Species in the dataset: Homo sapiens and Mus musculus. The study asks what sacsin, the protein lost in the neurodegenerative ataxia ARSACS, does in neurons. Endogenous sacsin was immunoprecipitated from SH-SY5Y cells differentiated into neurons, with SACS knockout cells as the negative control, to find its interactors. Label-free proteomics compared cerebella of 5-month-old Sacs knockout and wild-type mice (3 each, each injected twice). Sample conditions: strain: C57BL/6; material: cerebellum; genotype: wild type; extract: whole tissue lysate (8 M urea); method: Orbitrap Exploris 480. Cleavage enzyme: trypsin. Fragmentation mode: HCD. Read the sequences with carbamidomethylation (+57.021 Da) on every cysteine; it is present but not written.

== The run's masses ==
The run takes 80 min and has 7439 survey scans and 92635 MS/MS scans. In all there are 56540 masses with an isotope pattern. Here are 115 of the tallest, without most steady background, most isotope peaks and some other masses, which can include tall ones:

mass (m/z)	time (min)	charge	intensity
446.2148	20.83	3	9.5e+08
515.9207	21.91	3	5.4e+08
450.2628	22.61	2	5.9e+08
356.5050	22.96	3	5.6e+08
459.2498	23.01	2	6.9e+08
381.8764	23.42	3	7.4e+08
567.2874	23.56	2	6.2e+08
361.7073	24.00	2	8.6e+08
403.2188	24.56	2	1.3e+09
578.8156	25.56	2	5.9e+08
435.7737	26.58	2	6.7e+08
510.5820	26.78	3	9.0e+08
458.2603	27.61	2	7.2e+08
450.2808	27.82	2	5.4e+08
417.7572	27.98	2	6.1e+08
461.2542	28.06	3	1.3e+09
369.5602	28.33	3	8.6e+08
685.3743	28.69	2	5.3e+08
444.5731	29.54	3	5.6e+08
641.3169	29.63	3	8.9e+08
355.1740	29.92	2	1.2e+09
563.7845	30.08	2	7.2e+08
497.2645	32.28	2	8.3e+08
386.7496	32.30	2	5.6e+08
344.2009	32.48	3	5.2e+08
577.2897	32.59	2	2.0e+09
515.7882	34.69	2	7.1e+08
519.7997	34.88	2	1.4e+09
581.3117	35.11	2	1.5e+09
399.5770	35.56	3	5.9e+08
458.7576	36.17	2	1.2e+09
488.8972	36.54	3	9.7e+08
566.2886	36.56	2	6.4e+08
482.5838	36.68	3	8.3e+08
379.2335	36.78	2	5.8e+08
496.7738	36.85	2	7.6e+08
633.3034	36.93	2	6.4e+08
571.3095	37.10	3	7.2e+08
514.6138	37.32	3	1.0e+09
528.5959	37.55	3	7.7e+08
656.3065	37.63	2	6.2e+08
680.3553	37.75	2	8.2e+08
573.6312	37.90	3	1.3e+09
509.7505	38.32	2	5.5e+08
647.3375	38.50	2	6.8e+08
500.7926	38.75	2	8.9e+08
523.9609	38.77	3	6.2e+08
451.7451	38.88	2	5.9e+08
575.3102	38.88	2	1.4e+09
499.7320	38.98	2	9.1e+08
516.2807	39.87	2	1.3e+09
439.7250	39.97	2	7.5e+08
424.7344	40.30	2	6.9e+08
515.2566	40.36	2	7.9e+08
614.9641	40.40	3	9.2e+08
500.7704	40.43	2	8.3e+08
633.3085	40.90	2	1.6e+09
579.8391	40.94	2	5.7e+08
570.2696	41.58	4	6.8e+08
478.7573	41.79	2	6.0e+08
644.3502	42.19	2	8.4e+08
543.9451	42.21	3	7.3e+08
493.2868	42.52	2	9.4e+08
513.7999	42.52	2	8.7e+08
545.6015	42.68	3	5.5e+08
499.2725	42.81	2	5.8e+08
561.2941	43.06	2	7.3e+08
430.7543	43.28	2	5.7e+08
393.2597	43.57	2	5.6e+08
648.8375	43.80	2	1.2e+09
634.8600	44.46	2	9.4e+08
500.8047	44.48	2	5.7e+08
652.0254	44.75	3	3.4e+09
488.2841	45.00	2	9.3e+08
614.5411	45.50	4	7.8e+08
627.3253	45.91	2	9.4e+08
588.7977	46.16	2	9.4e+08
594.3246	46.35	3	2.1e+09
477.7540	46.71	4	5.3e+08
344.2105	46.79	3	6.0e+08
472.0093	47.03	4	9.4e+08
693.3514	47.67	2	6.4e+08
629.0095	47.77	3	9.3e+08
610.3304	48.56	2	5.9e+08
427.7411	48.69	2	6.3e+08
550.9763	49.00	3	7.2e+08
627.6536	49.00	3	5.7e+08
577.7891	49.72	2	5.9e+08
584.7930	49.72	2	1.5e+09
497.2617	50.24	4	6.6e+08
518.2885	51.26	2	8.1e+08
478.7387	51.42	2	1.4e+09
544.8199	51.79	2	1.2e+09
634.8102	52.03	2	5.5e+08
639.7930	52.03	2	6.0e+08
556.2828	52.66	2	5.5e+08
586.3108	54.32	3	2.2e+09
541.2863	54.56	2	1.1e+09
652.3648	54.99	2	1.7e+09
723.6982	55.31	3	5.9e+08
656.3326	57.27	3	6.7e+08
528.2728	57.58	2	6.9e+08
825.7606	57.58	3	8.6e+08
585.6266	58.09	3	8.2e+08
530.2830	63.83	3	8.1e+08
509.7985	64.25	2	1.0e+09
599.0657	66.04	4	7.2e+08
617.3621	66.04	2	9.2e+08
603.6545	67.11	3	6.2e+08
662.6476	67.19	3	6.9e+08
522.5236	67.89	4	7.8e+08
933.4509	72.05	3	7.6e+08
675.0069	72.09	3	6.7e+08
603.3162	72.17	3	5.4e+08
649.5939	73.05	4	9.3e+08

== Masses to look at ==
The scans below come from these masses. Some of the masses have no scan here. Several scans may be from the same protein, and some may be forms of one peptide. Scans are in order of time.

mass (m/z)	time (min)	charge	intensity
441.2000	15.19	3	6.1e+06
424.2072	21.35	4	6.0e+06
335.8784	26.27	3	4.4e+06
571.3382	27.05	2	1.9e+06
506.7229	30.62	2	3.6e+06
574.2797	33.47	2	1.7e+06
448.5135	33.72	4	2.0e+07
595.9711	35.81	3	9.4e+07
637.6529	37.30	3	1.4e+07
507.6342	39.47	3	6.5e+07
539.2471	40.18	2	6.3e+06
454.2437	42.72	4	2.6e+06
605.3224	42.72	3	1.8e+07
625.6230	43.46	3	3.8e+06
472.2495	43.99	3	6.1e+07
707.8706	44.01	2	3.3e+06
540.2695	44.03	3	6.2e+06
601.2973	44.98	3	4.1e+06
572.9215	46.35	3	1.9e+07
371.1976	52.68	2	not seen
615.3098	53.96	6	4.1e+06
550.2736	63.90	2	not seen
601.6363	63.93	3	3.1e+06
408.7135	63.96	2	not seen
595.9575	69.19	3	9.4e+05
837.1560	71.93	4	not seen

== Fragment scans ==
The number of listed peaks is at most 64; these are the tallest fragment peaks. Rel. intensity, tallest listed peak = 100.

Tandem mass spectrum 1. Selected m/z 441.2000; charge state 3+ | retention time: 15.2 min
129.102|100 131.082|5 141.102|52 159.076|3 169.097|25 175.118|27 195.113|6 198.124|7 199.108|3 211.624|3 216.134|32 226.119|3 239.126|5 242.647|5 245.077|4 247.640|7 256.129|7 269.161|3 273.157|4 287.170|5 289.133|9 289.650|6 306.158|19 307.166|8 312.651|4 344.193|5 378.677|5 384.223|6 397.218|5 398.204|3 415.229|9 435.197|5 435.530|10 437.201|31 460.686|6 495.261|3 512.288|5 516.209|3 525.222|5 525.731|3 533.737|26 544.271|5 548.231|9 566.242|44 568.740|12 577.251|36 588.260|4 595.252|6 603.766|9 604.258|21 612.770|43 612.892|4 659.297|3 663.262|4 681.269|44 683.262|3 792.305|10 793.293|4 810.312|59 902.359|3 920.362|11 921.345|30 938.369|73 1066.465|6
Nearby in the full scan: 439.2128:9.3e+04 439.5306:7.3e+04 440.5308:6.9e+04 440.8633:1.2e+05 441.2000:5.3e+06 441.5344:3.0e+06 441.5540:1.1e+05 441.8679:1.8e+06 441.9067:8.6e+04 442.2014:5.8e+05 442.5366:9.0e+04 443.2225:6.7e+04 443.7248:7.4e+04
Putative peptide: PASKQEDEMMR
Estimated confidence: 99%
Source protein: Actin-related protein 2/3 complex subunit 3 (Arpc3, Q9JM76)
Peak assignments:
175.118: y1 +R
306.158: y2 +M
437.201: y3 +M
566.242: y4 +E
681.269: y5 +D
810.312: y6 +E
938.369: y7 +Q
1066.465: y8 +K
533.737: y8++
577.251: y9++ +S
612.770: y10++ +A
169.097: b2 +PA
256.129: b3 +S
384.223: b4 +K
378.677: b7++ +QED
289.133: y2-NH3
548.231: y4-H2O
663.262: y5-H2O
792.305: y6-H2O
920.362: y7-H2O
921.345: y7-NH3
460.686: y7-H2O++
525.222: y8-NH3++
568.740: y9-NH3++
603.766: y10-H2O++
604.258: y10-NH3++
247.640: b5-H2O++
312.651: b6-NH3++
141.102: a2
435.197: precursor-H2O+++
131.082: int AS-CO
159.076: int AS
198.124: int SK-H2O
216.134: int SK
245.077: int ED
269.161: int ASK-H2O
287.170: int ASK
344.193: int SKQ
415.229: int ASKQ

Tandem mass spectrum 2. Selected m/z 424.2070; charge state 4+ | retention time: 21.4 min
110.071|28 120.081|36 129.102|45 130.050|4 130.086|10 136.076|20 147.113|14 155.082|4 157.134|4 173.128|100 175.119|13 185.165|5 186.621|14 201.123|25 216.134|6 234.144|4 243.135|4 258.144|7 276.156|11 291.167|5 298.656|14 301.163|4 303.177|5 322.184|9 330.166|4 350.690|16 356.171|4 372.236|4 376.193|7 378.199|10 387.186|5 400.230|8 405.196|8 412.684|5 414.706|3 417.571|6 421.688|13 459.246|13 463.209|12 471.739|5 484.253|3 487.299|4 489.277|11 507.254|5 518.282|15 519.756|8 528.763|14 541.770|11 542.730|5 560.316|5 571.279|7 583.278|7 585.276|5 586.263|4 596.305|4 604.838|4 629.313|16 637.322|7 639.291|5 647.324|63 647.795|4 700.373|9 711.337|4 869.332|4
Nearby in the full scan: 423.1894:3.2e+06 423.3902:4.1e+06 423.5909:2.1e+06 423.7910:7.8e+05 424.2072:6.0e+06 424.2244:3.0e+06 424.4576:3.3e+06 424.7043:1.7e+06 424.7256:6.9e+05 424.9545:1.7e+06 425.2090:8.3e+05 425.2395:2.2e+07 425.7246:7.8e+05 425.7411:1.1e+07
Putative peptide: no peptide assigned

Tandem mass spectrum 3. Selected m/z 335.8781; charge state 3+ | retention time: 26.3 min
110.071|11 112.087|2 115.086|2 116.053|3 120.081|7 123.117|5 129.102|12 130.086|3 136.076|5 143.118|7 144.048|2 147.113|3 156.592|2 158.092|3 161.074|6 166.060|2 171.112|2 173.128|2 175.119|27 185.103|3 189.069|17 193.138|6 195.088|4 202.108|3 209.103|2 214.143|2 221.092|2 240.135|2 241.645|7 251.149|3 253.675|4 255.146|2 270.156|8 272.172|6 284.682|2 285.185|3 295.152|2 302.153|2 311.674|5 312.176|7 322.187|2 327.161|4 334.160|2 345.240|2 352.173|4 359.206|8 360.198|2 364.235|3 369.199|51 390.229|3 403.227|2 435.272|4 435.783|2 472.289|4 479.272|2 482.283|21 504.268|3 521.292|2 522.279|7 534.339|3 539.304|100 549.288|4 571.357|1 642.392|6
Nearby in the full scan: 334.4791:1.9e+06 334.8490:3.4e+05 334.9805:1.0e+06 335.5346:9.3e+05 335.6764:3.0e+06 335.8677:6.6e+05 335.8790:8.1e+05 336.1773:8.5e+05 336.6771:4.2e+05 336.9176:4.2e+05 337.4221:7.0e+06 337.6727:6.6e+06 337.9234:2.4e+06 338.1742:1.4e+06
Putative peptide: LLHAVLSPR
Estimated confidence: 99%
Source protein: Regulator of G protein signaling 7 (Rgs7, Q80XD3)
Peak assignments:
175.119: y1 +R
272.172: y2 +P
359.206: y3 +S
472.289: y4 +L
571.357: y5 +V
642.392: y6 +A
390.229: y7++ +H
364.235: b3 +LLH
435.272: b4 +A
534.339: b5 +V
158.092: y1-NH3
255.146: y2-NH3
110.071: H immonium
112.087: R-NH3 immonium

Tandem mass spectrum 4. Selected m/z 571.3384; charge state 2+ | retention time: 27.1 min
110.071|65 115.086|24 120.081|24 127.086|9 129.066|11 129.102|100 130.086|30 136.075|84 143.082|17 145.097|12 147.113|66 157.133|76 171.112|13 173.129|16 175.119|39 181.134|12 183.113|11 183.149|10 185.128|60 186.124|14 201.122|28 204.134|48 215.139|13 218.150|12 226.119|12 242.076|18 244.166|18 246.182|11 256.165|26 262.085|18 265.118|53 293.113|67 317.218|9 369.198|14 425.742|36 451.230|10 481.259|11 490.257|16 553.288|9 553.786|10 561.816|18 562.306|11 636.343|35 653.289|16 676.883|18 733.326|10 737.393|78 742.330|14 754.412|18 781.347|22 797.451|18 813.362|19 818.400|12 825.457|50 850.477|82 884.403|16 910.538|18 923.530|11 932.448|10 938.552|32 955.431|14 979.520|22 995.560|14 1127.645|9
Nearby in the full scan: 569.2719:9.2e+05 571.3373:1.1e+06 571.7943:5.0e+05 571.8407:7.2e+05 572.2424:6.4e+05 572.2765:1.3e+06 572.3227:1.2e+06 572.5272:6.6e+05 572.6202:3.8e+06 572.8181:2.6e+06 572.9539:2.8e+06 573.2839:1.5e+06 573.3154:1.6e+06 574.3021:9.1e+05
Putative peptide: AAREVLNALGK
Estimated confidence: 99%
Source protein: Amine oxidase [flavin-containing] A (Maoa, Q64133)
Peak assignments:
147.113: y1 +K
204.134: y2 +G
317.218: y3 +L
143.082: b2 +AA
754.412: b7
825.457: b8 +A
995.560: b10 +LG
129.102: y1-H2O
130.086: y1-NH3
186.124: y2-H2O
737.393: b7-NH3
369.198: b7-NH3++
115.086: a2

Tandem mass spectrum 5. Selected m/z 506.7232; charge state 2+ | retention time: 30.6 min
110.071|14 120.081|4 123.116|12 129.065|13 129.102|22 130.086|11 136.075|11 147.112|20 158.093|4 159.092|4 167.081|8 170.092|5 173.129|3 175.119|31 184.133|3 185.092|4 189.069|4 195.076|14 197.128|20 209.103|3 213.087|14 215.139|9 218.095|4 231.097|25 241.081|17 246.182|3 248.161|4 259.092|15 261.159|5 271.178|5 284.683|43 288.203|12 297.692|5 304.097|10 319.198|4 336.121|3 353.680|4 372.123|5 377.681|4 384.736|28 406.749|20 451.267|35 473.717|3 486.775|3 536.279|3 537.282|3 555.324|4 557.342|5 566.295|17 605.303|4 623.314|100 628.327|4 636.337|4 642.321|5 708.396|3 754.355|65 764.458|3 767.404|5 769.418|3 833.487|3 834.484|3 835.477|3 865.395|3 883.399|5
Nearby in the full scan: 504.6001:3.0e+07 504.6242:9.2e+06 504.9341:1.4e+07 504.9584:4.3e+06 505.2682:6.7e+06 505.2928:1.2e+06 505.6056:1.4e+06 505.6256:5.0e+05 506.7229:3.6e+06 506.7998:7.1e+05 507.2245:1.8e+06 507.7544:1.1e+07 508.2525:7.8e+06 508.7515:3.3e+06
Putative peptide: EEMGDYIR
Estimated confidence: 99%
Source protein: Coiled-coil domain-containing protein 93 (Ccdc93, Q7TQK5)
Peak assignments:
175.119: y1 +R
288.203: y2 +I
451.267: y3 +Y
566.295: y4 +D
623.314: y5 +G
754.355: y6 +M
377.681: y6++
883.399: y7 +E
259.092: b2 +EE
158.093: y1-NH3
271.178: y2-NH3
605.303: y5-H2O
865.395: y7-H2O
241.081: b2-H2O
372.123: b3-H2O
231.097: a2
189.069: int MG
304.097: int MGD
336.121: int GDY
136.075: Y immonium

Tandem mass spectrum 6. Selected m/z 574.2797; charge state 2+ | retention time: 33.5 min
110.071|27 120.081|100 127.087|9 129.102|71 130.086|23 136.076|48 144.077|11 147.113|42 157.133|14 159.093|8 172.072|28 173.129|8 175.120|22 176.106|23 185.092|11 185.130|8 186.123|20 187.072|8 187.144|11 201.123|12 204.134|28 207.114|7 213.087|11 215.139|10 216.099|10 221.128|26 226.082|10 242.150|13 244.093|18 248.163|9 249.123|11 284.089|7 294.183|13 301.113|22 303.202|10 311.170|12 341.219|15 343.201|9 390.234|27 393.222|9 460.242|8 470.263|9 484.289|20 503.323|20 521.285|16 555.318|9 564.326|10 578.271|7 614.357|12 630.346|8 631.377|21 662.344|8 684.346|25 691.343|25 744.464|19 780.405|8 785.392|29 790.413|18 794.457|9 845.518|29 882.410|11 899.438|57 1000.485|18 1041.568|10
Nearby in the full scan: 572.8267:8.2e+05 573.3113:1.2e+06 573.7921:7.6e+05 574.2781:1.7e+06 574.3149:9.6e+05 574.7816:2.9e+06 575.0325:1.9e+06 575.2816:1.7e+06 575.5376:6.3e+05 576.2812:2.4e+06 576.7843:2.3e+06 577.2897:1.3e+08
Putative peptide: FTNTYQAFR
Estimated confidence: 99%
Source protein: Mitochondrial nicotinamide adenine dinucleotide transporter SLC25A51 (Slc25a51, Q5HZI9)
Peak assignments:
175.120: y1 +R
393.222: y3 +AF
521.285: y4 +Q
684.346: y5 +Y
785.392: y6 +T
899.438: y7 +N
1000.485: y8 +T
249.123: b2 +FT
882.410: y7-NH3
221.128: a2
120.081: F immonium
136.076: Y immonium

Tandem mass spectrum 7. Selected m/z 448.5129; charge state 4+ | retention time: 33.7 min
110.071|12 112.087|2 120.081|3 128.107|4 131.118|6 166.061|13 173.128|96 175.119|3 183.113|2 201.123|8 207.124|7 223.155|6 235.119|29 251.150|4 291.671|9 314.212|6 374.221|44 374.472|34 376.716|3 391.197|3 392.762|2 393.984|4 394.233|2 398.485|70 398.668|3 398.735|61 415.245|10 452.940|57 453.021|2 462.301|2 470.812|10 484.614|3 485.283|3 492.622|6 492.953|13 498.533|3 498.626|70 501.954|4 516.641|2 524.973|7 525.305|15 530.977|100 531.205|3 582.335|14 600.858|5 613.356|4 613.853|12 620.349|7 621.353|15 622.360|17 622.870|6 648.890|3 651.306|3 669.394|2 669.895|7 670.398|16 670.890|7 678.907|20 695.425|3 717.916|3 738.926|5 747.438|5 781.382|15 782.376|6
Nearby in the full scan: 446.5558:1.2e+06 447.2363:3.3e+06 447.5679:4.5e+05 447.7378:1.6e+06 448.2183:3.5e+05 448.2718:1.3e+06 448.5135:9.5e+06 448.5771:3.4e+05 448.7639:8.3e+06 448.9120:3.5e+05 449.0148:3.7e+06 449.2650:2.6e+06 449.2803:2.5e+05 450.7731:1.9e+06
Putative peptide: SIPHITSDRLLIRGGR
Estimated confidence: 90%
Source protein: Dihydropyrimidinase-related protein 1 (Crmp1, P97427)
Peak assignments:
175.119: y1 +R
392.762: y7++
470.812: y8++ +R
314.212: y8+++
622.360: y11++ +TSD
415.245: y11+++
678.907: y12++ +I
452.940: y12+++
747.438: y13++ +H
498.626: y13+++
374.221: y13++++
530.977: y14+++ +P
398.485: y14++++
201.123: b2 +SI
462.301: y8-NH3++
613.356: y11-H2O++
613.853: y11-NH3++
669.895: y12-H2O++
670.398: y12-NH3++
738.926: y13-NH3++
183.113: b2-H2O
173.128: a2
207.124: int PH-CO
223.155: int HI-CO
235.119: int PH
251.150: int HI
651.306: int PHITSD
110.071: H immonium
112.087: R-NH3 immonium
374.472: y13++++ 13C
398.735: y14++++ 13C

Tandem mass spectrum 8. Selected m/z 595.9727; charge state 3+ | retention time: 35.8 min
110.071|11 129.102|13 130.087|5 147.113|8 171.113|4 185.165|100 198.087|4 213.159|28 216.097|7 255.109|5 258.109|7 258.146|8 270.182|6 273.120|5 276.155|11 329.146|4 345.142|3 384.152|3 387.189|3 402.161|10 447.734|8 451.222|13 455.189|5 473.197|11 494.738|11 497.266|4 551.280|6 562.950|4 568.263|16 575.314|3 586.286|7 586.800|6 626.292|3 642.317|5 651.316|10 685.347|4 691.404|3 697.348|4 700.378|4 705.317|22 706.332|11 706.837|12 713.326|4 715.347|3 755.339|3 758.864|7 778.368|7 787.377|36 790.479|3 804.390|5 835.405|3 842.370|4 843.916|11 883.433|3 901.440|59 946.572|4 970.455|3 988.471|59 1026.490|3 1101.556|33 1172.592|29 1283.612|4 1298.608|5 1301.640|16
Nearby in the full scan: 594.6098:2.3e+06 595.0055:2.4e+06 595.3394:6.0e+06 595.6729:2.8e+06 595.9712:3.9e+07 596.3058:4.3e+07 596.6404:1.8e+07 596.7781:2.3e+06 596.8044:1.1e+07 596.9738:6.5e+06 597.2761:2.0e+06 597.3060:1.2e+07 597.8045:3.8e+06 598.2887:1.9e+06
Putative peptide: VLGSQEALSPVHYEEK
Estimated confidence: 99%
Source protein: Amine oxidase [flavin-containing] A (Maoa, Q64133)
Peak assignments:
147.113: y1 +K
276.155: y2 +E
568.263: y4 +YE
705.317: y5 +H
804.390: y6 +V
901.440: y7 +P
451.222: y7++
988.471: y8 +S
494.738: y8++
1101.556: y9 +L
551.280: y9++
1172.592: y10 +A
586.800: y10++
1301.640: y11 +E
651.316: y11++
715.347: y12++ +Q
758.864: y13++ +S
787.377: y14++ +G
843.916: y15++ +L
562.950: y15+++
213.159: b2 +VL
270.182: b3 +G
685.347: b7
129.102: y1-H2O
130.087: y1-NH3
258.146: y2-H2O
387.189: y3-H2O
883.433: y7-H2O
970.455: y8-H2O
1283.612: y11-H2O
642.317: y11-H2O++
706.332: y12-H2O++
706.837: y12-NH3++
778.368: y14-H2O++
835.405: y15-NH3++
185.165: a2
171.113: int LG
198.087: int SQ-H2O
216.097: int SQ
255.109: int GSQ-H2O
258.109: int QE
273.120: int GSQ
329.146: int QEA
345.142: int SQE
402.161: int GSQE
626.292: int PVHYE
755.339: int PVHYEE
110.071: H immonium

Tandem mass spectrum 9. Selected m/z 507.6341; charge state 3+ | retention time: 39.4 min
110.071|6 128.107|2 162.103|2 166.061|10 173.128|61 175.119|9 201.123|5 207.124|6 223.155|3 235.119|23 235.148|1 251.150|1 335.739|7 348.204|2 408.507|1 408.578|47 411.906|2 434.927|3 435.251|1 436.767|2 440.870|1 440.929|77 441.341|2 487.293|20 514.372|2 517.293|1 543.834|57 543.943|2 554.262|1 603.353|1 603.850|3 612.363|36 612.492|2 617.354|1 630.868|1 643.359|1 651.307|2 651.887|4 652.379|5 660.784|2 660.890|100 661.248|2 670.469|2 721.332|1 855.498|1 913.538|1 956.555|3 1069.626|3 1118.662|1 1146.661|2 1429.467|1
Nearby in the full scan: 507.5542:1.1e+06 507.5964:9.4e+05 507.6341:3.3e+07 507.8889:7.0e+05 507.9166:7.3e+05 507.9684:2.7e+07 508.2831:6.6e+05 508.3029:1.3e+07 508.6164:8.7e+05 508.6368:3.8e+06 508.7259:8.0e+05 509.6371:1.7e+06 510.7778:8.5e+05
Compared with scan 7, this peptide measures about 270.14 Da lighter. The peaks in common include scan 7's b2 and y1. Shifted by that mass, divided by the ion's charge: scan 7's y8++ to 335.739 (y5++ here), y11++ to 487.293 (y8++ here), y12++ to 543.834 (y9++ here), y13++ to 612.363 (y10++ here), y13+++ to 408.578 (y10+++ here).
Putative peptide: SIPHITSDRLLIR
Estimated confidence: 99%
Source protein: Dihydropyrimidinase-related protein 1 (Crmp1, P97427)
Peak assignments:
175.119: y1 +R
514.372: y4 +LLI
670.469: y5 +R
335.739: y5++
436.767: y7++ +SD
487.293: y8++ +T
543.834: y9++ +I
612.363: y10++ +H
408.578: y10+++
660.890: y11++ +P
440.929: y11+++
201.123: b2 +SI
617.354: b11++
855.498: y7-NH3
956.555: y8-NH3
1069.626: y9-NH3
603.353: y10-H2O++
603.850: y10-NH3++
651.887: y11-H2O++
652.379: y11-NH3++
173.128: a2
207.124: int PH-CO
223.155: int HI-CO
235.119: int PH
251.150: int HI
348.204: int IPH
651.307: int PHITSD
110.071: H immonium

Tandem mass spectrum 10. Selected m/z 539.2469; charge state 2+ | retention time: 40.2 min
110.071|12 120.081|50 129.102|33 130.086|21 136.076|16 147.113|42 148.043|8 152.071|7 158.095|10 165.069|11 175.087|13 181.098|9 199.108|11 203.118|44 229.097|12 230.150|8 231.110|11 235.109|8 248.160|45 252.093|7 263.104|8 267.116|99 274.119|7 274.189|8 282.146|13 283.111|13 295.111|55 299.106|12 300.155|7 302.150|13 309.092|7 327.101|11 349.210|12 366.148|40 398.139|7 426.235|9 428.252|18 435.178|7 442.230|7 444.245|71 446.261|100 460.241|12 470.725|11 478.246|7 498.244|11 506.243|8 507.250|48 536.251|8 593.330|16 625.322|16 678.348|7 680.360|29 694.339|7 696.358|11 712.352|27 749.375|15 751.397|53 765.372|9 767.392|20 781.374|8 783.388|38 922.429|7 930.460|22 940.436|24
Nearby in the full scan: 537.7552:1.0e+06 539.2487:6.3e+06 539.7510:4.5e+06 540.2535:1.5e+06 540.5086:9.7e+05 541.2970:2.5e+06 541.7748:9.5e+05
Putative peptide: M(ox)FAEFFGGR
Estimated confidence: 85%
Source protein: DnaJ homolog subfamily B member 1 (Dnajb1, Q9QYJ3)
Peak assignments:
712.352: y6
783.388: y7 +A
930.460: y8 +F
295.111: b2 +M(ox)F
366.148: b3 +A
158.095: y1-NH3
694.339: y6-H2O
765.372: y7-H2O
267.116: a2
507.250: precursor-CH4SO++
120.081: F immonium

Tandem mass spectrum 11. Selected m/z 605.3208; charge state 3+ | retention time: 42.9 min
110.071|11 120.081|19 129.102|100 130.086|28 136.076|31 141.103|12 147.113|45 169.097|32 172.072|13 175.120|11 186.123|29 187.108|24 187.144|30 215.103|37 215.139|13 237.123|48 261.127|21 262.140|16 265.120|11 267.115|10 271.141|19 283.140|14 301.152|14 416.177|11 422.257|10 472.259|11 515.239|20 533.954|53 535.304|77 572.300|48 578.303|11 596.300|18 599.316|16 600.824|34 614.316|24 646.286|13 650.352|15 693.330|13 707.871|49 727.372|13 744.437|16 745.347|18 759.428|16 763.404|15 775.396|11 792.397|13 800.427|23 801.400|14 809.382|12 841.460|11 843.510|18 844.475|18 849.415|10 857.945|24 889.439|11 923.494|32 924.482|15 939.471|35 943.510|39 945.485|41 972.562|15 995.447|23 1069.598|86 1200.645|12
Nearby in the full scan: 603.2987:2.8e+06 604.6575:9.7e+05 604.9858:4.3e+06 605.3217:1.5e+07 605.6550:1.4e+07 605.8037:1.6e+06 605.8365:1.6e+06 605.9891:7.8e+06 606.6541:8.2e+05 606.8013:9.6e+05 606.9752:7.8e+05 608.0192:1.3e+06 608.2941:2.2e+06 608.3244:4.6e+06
Putative peptide: VDGKDVMPEVNRVLDK
Estimated confidence: 99%
Source protein: Glucose-6-phosphate isomerase (Gpi, P06745)
Peak assignments:
147.113: y1 +K
262.140: y2 +D
744.437: y6
843.510: y7 +V
422.257: y7++
1069.598: y9 +PE
535.304: y9++
1200.645: y10 +M
600.824: y10++
650.352: y11++ +V
707.871: y12++ +D
800.427: y14++ +GK
533.954: y14+++
857.945: y15++ +D
572.300: y15+++
215.103: b2 +VD
515.239: b5 +GKD
614.316: b6 +V
745.347: b7 +M
129.102: y1-H2O
130.086: y1-NH3
763.404: y13-NH3++
596.300: b6-H2O
187.108: a2
599.316: precursor-H2O+++
186.123: int GK
301.152: int DGK
416.177: int DGKD

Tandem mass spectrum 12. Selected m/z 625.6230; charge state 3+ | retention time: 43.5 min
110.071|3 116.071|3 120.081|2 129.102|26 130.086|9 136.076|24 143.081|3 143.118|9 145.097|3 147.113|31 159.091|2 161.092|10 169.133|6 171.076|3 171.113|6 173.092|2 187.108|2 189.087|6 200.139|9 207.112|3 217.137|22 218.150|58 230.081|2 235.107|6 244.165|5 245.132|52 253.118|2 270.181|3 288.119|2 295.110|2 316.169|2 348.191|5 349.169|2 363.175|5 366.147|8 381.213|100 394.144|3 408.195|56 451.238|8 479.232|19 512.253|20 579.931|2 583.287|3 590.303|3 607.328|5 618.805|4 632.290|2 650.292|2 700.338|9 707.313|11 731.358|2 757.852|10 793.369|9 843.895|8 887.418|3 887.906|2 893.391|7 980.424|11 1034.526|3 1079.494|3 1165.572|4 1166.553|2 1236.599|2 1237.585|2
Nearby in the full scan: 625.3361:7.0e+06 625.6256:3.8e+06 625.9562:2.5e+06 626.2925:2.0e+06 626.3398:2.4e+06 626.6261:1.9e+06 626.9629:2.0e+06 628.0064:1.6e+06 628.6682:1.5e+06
Putative peptide: TSTADYAMFRVGPESDK
Estimated confidence: 99%
Source protein: Fibrinogen gamma chain (Fgg, Q8VCM7)
Peak assignments:
147.113: y1 +K
349.169: y3 +SD
632.290: y6 +GPE
731.358: y7 +V
1034.526: y9 +FR
1165.572: y10 +M
583.287: y10++
1236.599: y11 +A
618.805: y11++
700.338: y12++ +Y
757.852: y13++ +D
793.369: y14++ +A
843.895: y15++ +T
887.418: y16++ +S
189.087: b2 +TS
129.102: y1-H2O
130.086: y1-NH3
171.076: b2-H2O
161.092: a2
288.119: int TAD
366.147: int YAM
120.081: F immonium
136.076: Y immonium

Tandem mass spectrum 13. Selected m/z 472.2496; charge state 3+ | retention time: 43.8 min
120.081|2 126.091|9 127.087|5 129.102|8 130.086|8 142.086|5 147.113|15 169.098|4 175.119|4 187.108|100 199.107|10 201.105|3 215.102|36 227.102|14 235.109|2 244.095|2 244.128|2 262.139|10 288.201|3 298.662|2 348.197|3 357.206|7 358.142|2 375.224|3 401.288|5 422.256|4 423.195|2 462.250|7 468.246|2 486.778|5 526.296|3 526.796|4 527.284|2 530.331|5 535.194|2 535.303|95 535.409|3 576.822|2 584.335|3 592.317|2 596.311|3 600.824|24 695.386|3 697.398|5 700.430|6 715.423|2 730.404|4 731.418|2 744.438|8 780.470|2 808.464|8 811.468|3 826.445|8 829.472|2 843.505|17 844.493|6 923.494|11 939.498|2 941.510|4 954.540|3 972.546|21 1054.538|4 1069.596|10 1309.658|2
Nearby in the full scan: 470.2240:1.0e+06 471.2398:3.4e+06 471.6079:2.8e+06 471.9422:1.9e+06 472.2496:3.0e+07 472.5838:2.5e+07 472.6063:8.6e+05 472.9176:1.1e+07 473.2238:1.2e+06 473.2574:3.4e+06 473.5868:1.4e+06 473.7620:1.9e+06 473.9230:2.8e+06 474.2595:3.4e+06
Compared with scan 11, the neutral mass is about 399.21 Da lighter. Shared peaks include scan 11's y1, y2, y6, y7, y7++, y9, y9++ and y10++. Moved by the same mass: that scan's b6 to 215.102 (b2 here).
Putative peptide: DVMPEVNRVLDK
Estimated confidence: 99%
Source protein: Glucose-6-phosphate isomerase (Gpi, P06745)
Peak assignments:
147.113: y1 +K
262.139: y2 +D
375.224: y3 +L
744.438: y6 +NRV
843.505: y7 +V
422.256: y7++
972.546: y8 +E
486.778: y8++
1069.596: y9 +P
535.303: y9++
357.206: y9+++
600.824: y10++ +M
215.102: b2 +DV
129.102: y1-H2O
130.086: y1-NH3
244.128: y2-H2O
954.540: y8-H2O
526.296: y9-H2O++
187.108: a2
199.107: int PE-CO
227.102: int PE
358.142: int MPE
596.311: int PEVNR
695.386: int PEVNRV
526.796: y9-H2O++ 13C

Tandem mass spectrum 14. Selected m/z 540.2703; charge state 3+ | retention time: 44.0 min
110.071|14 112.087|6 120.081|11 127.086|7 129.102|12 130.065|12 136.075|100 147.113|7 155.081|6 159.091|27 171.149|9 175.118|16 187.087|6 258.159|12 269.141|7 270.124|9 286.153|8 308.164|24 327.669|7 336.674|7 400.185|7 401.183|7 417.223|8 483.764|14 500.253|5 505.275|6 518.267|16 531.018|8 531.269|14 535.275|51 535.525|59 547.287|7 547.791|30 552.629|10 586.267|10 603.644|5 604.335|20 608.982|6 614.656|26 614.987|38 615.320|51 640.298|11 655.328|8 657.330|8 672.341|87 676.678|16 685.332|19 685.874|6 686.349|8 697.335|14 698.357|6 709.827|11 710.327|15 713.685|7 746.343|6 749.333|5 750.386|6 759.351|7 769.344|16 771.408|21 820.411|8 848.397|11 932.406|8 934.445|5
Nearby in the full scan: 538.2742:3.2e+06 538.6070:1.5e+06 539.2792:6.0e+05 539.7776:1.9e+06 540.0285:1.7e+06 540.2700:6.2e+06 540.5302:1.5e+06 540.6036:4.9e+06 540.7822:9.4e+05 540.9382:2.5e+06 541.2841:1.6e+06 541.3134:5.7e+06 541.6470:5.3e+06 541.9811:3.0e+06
Putative peptide: WVDVGGAYVGPTQNR
Estimated confidence: 99%
Source protein: Amine oxidase [flavin-containing] A (Maoa, Q64133)
Peak assignments:
175.118: y1 +R
417.223: y3 +QN
518.267: y4 +T
615.320: y5 +P
308.164: y5++
672.341: y6 +G
336.674: y6++
771.408: y7 +V
286.153: b2 +WV
401.183: b3 +D
500.253: b4 +V
685.332: b7 +GGA
848.397: b8 +Y
327.669: y6-H2O++
258.159: a2
657.330: a7
127.086: int GP-CO
155.081: int GP
112.087: R-NH3 immonium
136.075: Y immonium
159.091: W immonium

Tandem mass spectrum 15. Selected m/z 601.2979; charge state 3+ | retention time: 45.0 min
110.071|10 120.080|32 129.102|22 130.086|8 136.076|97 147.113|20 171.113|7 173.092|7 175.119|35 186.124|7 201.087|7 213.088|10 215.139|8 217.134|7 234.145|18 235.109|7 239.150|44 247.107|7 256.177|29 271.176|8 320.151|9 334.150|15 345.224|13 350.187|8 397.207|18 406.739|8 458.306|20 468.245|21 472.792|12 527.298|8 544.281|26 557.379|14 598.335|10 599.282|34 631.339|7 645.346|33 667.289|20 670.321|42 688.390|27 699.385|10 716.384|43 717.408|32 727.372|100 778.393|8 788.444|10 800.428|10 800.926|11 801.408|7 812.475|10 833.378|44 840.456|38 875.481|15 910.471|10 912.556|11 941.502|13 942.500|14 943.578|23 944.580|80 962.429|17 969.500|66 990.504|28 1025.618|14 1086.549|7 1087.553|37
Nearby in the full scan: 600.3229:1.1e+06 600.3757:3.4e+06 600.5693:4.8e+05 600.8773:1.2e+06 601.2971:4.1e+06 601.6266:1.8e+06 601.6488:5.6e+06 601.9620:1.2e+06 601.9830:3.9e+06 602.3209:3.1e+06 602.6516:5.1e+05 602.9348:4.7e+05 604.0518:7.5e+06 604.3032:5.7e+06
Putative peptide: AELRGAEIEYAMAYSK
Estimated confidence: 99%
Source protein: Myeloid-derived growth factor (Mydgf, Q9CPT4)
Peak assignments:
147.113: y1 +K
234.145: y2 +S
397.207: y3 +Y
468.245: y4 +A
599.282: y5 +M
670.321: y6 +A
833.378: y7 +Y
962.429: y8 +E
801.408: y14++
201.087: b2 +AE
527.298: b5 +LRG
598.335: b6 +A
727.372: b7 +E
840.456: b8 +I
969.500: b9 +E
129.102: y1-H2O
130.086: y1-NH3
173.092: a2
941.502: a9
235.109: int YA
136.076: Y immonium
942.500: a9 13C
Likely co-fragmented peptide: GRVFANAPDSACVIGLR, charge 3, m/z 601.65; its peaks: y1 175.119, y3 345.224, y4 458.306, y5 557.379, b6 645.346, b7 716.384, y6 717.408, y7 788.444, y8 875.481, y9 990.504, y10 1087.553

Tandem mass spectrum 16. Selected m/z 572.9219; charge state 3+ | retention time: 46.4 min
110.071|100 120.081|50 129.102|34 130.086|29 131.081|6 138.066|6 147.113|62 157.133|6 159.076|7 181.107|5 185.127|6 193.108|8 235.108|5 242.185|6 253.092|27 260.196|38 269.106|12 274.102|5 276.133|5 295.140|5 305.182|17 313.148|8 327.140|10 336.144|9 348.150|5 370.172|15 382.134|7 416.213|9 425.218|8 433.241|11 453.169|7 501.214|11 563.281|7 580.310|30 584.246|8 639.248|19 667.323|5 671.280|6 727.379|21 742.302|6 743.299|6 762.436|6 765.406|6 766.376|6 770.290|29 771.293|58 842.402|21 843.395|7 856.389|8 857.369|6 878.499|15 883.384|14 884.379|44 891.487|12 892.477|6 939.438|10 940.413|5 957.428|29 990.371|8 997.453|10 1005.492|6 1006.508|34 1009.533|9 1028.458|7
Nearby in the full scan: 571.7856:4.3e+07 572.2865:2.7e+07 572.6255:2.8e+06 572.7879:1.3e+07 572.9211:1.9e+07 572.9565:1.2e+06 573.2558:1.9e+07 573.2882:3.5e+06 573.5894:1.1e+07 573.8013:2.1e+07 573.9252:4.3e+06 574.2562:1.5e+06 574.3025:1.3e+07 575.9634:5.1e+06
Putative peptide: PSQGMTSADDFFQGTK
Estimated confidence: 99%
Source protein: Dihydropyrimidinase-related protein 1 (Crmp1, P97427)
Peak assignments:
147.113: y1 +K
305.182: y3 +GT
433.241: y4 +Q
580.310: y5 +F
727.379: y6 +F
842.402: y7 +D
957.428: y8 +D
1028.458: y9 +A
313.148: b3 +PSQ
370.172: b4 +G
501.214: b5 +M
990.371: b10
129.102: y1-H2O
130.086: y1-NH3
416.213: y4-NH3
563.281: y5-NH3
940.413: y8-NH3
295.140: b3-H2O
584.246: b6-H2O
671.280: b7-H2O
743.299: b8-NH3
274.102: int SAD
120.081: F immonium

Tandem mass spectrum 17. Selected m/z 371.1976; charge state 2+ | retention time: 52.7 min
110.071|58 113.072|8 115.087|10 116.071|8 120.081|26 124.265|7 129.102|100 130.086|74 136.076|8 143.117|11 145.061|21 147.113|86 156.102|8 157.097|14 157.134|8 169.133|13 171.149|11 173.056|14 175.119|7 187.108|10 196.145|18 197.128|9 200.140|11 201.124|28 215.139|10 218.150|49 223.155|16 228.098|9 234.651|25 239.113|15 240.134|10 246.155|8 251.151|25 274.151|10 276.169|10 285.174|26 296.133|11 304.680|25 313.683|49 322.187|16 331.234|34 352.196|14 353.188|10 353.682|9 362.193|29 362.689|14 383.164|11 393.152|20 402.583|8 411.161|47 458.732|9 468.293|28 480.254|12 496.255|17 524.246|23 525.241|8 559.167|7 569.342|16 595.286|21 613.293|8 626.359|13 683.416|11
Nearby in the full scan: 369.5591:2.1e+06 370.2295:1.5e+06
Putative peptide: DGTHIAK
Estimated confidence: 99%
Source protein: Glucose-6-phosphate isomerase (Gpi, P06745)
Peak assignments:
147.113: y1 +K
218.150: y2 +A
331.234: y3 +I
468.293: y4 +H
234.651: y4++
569.342: y5 +T
285.174: y5++
626.359: y6 +G
313.683: y6++
173.056: b2 +DG
411.161: b4 +TH
524.246: b5 +I
595.286: b6 +A
129.102: y1-H2O
130.086: y1-NH3
200.140: y2-H2O
201.124: y2-NH3
276.169: y5-H2O++
304.680: y6-H2O++
393.152: b4-H2O
145.061: a2
383.164: a4
496.255: a5
362.193: precursor-H2O++
362.689: precursor-NH3++
223.155: int HI-CO
239.113: int TH
251.151: int HI
296.133: int GTH
322.187: int HIA
352.196: int THI
110.071: H immonium

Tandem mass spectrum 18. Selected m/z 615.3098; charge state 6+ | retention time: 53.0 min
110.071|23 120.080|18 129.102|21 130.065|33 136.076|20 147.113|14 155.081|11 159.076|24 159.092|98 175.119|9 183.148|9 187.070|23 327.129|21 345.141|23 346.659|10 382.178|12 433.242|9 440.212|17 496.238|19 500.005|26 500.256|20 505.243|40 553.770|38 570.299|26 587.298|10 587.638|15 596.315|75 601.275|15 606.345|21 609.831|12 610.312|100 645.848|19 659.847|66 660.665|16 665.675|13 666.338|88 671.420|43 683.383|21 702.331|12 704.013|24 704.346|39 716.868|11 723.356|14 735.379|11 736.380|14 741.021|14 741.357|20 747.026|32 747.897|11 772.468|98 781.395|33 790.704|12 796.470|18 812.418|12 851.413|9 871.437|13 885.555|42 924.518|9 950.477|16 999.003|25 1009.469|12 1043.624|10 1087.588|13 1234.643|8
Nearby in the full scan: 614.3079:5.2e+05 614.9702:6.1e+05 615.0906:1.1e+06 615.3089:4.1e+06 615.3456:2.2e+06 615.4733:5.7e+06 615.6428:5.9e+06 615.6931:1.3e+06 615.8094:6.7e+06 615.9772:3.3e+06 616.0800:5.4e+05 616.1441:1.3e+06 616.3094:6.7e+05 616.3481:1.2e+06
Putative peptide: SGARVDHQTGPIVWGEPGTNGQHAFYQLIHQGTK
Estimated confidence: 99%
Source protein: Glucose-6-phosphate isomerase (Gpi, P06745)
Peak assignments:
147.113: y1 +K
433.242: y4 +QGT
570.299: y5 +H
683.383: y6 +I
796.470: y7 +L
924.518: y8 +Q
1087.588: y9 +Y
871.437: y15++
950.477: y17++ +GT
999.003: y18++ +P
666.338: y18+++
723.356: b7
851.413: b8 +Q
505.243: b10++ +TG
553.770: b11++ +P
610.312: b12++ +I
659.847: b13++ +V
781.395: b15++ +WG
129.102: y1-H2O
496.238: b10-H2O++
155.081: int GP
159.076: int TG
382.178: int AFY
110.071: H immonium
120.080: F immonium
136.076: Y immonium
159.092: W immonium
Likely co-fragmented peptide: DAGTITGLNVLR, charge 2, m/z 615.35; its peaks: y1 175.119, b2 187.070, b4 345.141, y6 671.420, y7 772.468, y8 885.555, y10 1043.624

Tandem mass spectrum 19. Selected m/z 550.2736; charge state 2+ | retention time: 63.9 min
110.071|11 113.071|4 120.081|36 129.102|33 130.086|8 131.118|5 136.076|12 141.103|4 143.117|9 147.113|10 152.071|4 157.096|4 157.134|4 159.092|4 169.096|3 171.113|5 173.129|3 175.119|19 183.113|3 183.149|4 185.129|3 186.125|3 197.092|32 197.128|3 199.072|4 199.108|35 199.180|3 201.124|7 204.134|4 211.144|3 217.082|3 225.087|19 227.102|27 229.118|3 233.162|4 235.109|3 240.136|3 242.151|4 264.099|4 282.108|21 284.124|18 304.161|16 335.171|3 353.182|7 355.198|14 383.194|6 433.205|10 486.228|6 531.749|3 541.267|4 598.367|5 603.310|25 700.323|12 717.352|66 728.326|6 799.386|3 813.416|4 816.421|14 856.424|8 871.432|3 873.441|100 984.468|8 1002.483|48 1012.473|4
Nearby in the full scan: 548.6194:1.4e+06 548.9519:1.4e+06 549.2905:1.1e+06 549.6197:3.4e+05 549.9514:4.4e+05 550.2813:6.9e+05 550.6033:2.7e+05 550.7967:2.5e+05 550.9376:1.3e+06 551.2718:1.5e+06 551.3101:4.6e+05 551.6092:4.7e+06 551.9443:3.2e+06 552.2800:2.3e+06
Putative peptide: PEGVNGIEER
Estimated confidence: 99%
Source protein: Dihydropyrimidinase-related protein 1 (Crmp1, P97427) (or a close relative)
Peak assignments:
175.119: y1 +R
304.161: y2 +E
433.205: y3 +E
603.310: y5 +GI
717.352: y6 +N
816.421: y7 +V
873.441: y8 +G
1002.483: y9 +E
227.102: b2 +PE
284.124: b3 +G
383.194: b4 +V
700.323: y6-NH3
799.386: y7-NH3
984.468: y9-H2O
199.108: a2
355.198: a4
541.267: precursor-H2O++
129.102: int GV-CO
143.117: int GI-CO
157.096: int GV
171.113: int GI

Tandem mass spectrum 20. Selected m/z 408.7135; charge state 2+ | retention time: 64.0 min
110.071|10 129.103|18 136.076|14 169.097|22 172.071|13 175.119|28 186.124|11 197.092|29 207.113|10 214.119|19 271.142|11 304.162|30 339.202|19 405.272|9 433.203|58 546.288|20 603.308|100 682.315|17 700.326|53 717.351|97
Against scan 19, this peptide measures about 283.12 Da lighter. Shared peaks include that scan's y1, y2, y3, y5 and y6.
Putative peptide: VNGIEER
Estimated confidence: 99%
Source protein: Dihydropyrimidinase-related protein 1 (Crmp1, P97427) (or a close relative)
Peak assignments:
175.119: y1 +R
304.162: y2 +E
433.203: y3 +E
546.288: y4 +I
603.308: y5 +G
717.351: y6 +N
214.119: b2 +VN
271.142: b3 +G
700.326: y6-NH3
197.092: b2-NH3
186.124: a2
172.071: int NG

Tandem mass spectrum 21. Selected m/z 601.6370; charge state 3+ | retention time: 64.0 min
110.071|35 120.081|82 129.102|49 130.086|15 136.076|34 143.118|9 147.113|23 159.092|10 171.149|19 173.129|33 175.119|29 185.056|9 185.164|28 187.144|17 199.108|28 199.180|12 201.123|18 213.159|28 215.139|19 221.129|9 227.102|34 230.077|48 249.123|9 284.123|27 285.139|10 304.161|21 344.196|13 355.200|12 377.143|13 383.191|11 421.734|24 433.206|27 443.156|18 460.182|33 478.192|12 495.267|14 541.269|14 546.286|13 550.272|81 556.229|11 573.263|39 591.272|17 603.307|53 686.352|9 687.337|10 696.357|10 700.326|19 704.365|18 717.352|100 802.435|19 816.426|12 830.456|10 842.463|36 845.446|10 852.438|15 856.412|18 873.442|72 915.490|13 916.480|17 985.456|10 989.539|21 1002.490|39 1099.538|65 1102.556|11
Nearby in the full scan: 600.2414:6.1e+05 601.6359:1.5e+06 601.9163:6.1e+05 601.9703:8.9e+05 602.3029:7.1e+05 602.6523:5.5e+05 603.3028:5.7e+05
Relative to scan 19, this peptide measures about 703.36 Da heavier. The peaks in common include that scan's y1, y2, y3, y5, y6, y7, y8 and y9.
Putative peptide: DNFTLIPEGVNGIEER
Estimated confidence: 99%
Source protein: Dihydropyrimidinase-related protein 1 (Crmp1, P97427) (or a close relative)
Peak assignments:
175.119: y1 +R
304.161: y2 +E
433.206: y3 +E
546.286: y4 +I
603.307: y5 +G
717.352: y6 +N
816.426: y7 +V
873.442: y8 +G
1002.490: y9 +E
1099.538: y10 +P
550.272: y10++
230.077: b2 +DN
377.143: b3 +F
478.192: b4 +T
591.272: b5 +L
704.365: b6 +I
700.326: y6-NH3
856.412: y8-NH3
985.456: y9-NH3
541.269: y10-H2O++
460.182: b4-H2O
573.263: b5-H2O
686.352: b6-H2O
687.337: b6-NH3
187.144: int TL-CO
199.108: int PE-CO
215.139: int TL
221.129: int FT-CO
227.102: int PE
249.123: int FT
284.123: int PEG
383.191: int PEGV
120.081: F immonium

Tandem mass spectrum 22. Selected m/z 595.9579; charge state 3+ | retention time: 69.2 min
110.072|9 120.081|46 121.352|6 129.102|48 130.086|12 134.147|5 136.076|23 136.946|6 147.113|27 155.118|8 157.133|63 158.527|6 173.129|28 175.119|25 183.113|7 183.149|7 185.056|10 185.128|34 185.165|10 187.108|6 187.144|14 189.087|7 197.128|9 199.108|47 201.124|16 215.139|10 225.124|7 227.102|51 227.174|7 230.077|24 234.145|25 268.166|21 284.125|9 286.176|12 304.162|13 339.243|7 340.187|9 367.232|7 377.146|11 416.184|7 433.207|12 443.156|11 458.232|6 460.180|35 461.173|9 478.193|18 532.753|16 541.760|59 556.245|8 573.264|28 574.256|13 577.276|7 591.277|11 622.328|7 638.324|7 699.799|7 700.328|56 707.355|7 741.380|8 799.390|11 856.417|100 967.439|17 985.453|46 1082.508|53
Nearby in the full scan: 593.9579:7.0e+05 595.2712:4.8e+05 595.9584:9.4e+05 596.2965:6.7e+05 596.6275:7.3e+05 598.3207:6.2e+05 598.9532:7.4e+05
Against scan 21, the neutral mass is about 17.04 Da lighter. The peaks in common include scan 21's b2, b3, b4, b5, y1, y2 and y3. Moved by the same mass: scan 21's y6 to 700.328, y7 to 799.390, y8 to 856.417, y9 to 985.453, y10 to 1082.508.
Putative peptide: DNFTLIPEGVN(-nh3)GIEER
Estimated confidence: 70%
Source protein: Dihydropyrimidinase-related protein 1 (Crmp1, P97427) (or a close relative), if the peptide is right
Peak assignments:
175.119: y1 +R
304.162: y2 +E
433.207: y3 +E
700.328: y6 +N(-nh3)GI
799.390: y7 +V
856.417: y8 +G
985.453: y9 +E
1082.508: y10 +P
541.760: y10++
230.077: b2 +DN
377.146: b3 +F
478.193: b4 +T
591.277: b5 +L
967.439: y9-H2O
532.753: y10-H2O++
460.180: b4-H2O
573.264: b5-H2O
574.256: b5-NH3
187.144: int TL-CO
197.128: int TL-H2O
199.108: int PE-CO
215.139: int TL
227.102: int PE
227.174: int LI
284.125: int PEG
340.187: int IPE
120.081: F immonium

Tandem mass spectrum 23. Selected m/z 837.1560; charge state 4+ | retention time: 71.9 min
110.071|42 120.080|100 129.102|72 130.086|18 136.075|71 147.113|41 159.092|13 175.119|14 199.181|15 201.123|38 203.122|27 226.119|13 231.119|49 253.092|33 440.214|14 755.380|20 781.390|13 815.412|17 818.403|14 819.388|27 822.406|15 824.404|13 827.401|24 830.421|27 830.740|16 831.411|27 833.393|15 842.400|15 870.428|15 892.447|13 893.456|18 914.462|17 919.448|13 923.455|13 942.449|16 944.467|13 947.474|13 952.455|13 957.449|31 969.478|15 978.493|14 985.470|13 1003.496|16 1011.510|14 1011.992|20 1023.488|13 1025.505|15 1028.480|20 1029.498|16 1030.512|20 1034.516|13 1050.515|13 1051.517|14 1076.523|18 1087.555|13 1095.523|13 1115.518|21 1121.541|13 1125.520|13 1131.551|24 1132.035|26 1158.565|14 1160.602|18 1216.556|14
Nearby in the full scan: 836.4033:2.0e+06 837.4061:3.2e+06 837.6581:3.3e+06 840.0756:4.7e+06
Compared with scan 16, this peptide measures about 1628.85 Da heavier. Recurring here: scan 16's y1, y7, y8 and y9.
Putative peptide: MVIPGGIDVNTYLQKPSQGMTSADDFFQGTK
Estimated confidence: 60%
Source protein: Dihydropyrimidinase-related protein 1 (Crmp1, P97427), if the peptide is right
Peak assignments:
147.113: y1 +K
842.400: y7
957.449: y8 +D
1028.480: y9 +A
1115.518: y10 +S
1216.556: y11 +T
231.119: b2 +MV
129.102: y1-H2O
130.086: y1-NH3
824.404: y7-H2O
1034.516: y19-H2O++
978.493: b10-H2O
203.122: a2
120.080: F immonium
136.075: Y immonium

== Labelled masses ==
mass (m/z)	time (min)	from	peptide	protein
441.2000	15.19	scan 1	PASKQEDEMMR	Arpc3
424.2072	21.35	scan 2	unknown	-
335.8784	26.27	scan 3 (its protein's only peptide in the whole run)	LLHAVLSPR	Rgs7 (rests on one peptide)
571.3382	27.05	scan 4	AAREVLNALGK	Maoa
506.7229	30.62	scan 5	EEMGDYIR	Ccdc93
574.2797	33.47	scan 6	FTNTYQAFR	Slc25a51
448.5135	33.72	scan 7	SIPHITSDRLLIRGGR	Crmp1
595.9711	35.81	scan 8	VLGSQEALSPVHYEEK	Maoa
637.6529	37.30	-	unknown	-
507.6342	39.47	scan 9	SIPHITSDRLLIR	Crmp1
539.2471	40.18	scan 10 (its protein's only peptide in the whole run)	M(ox)FAEFFGGR	Dnajb1 (rests on one peptide)
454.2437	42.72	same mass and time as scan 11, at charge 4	VDGKDVMPEVNRVLDK	Gpi
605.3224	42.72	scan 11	VDGKDVMPEVNRVLDK	Gpi
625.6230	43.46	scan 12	TSTADYAMFRVGPESDK	Fgg
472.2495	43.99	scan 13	DVMPEVNRVLDK	Gpi
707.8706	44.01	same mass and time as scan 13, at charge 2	DVMPEVNRVLDK	Gpi
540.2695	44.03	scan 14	WVDVGGAYVGPTQNR	Maoa
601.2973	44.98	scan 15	AELRGAEIEYAMAYSK	Mydgf
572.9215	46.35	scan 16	PSQGMTSADDFFQGTK	Crmp1
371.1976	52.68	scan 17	DGTHIAK	Gpi
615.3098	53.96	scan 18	SGARVDHQTGPIVWGEPGTNGQHAFYQLIHQGTK	Gpi
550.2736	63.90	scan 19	PEGVNGIEER	Crmp1 (or a close relative)
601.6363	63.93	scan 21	DNFTLIPEGVNGIEER	Crmp1 (or a close relative)
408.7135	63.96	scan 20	VNGIEER	Crmp1 (or a close relative)
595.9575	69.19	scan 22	DNFTLIPEGVN(-nh3)GIEER (uncertain)	Crmp1 (or a close relative), if the peptide is right
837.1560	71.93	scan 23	MVIPGGIDVNTYLQKPSQGMTSADDFFQGTK (uncertain)	Crmp1, if the peptide is right

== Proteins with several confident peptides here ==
- Scans 4, 8 and 14: 3 peptides of Amine oxidase [flavin-containing] A (Maoa, Q64133). These scans cover residues 62-76, 380-395 and 455-465 of its 526 residues.
- Scans 7, 9, 16, 19, 20 and 21: 6 peptides of Dihydropyrimidinase-related protein 1 (Crmp1, P97427). These scans cover residues 8-23, 79-94 and 346-361 of its 572 residues. 3 of the peptides could also come from a close relative. Scans 22 and 23 may belong here too.
- Scans 11, 13, 17 and 18: 4 peptides of Glucose-6-phosphate isomerase (Gpi, P06745). These scans cover residues 113-128, 188-194 and 367-400 of its 558 residues.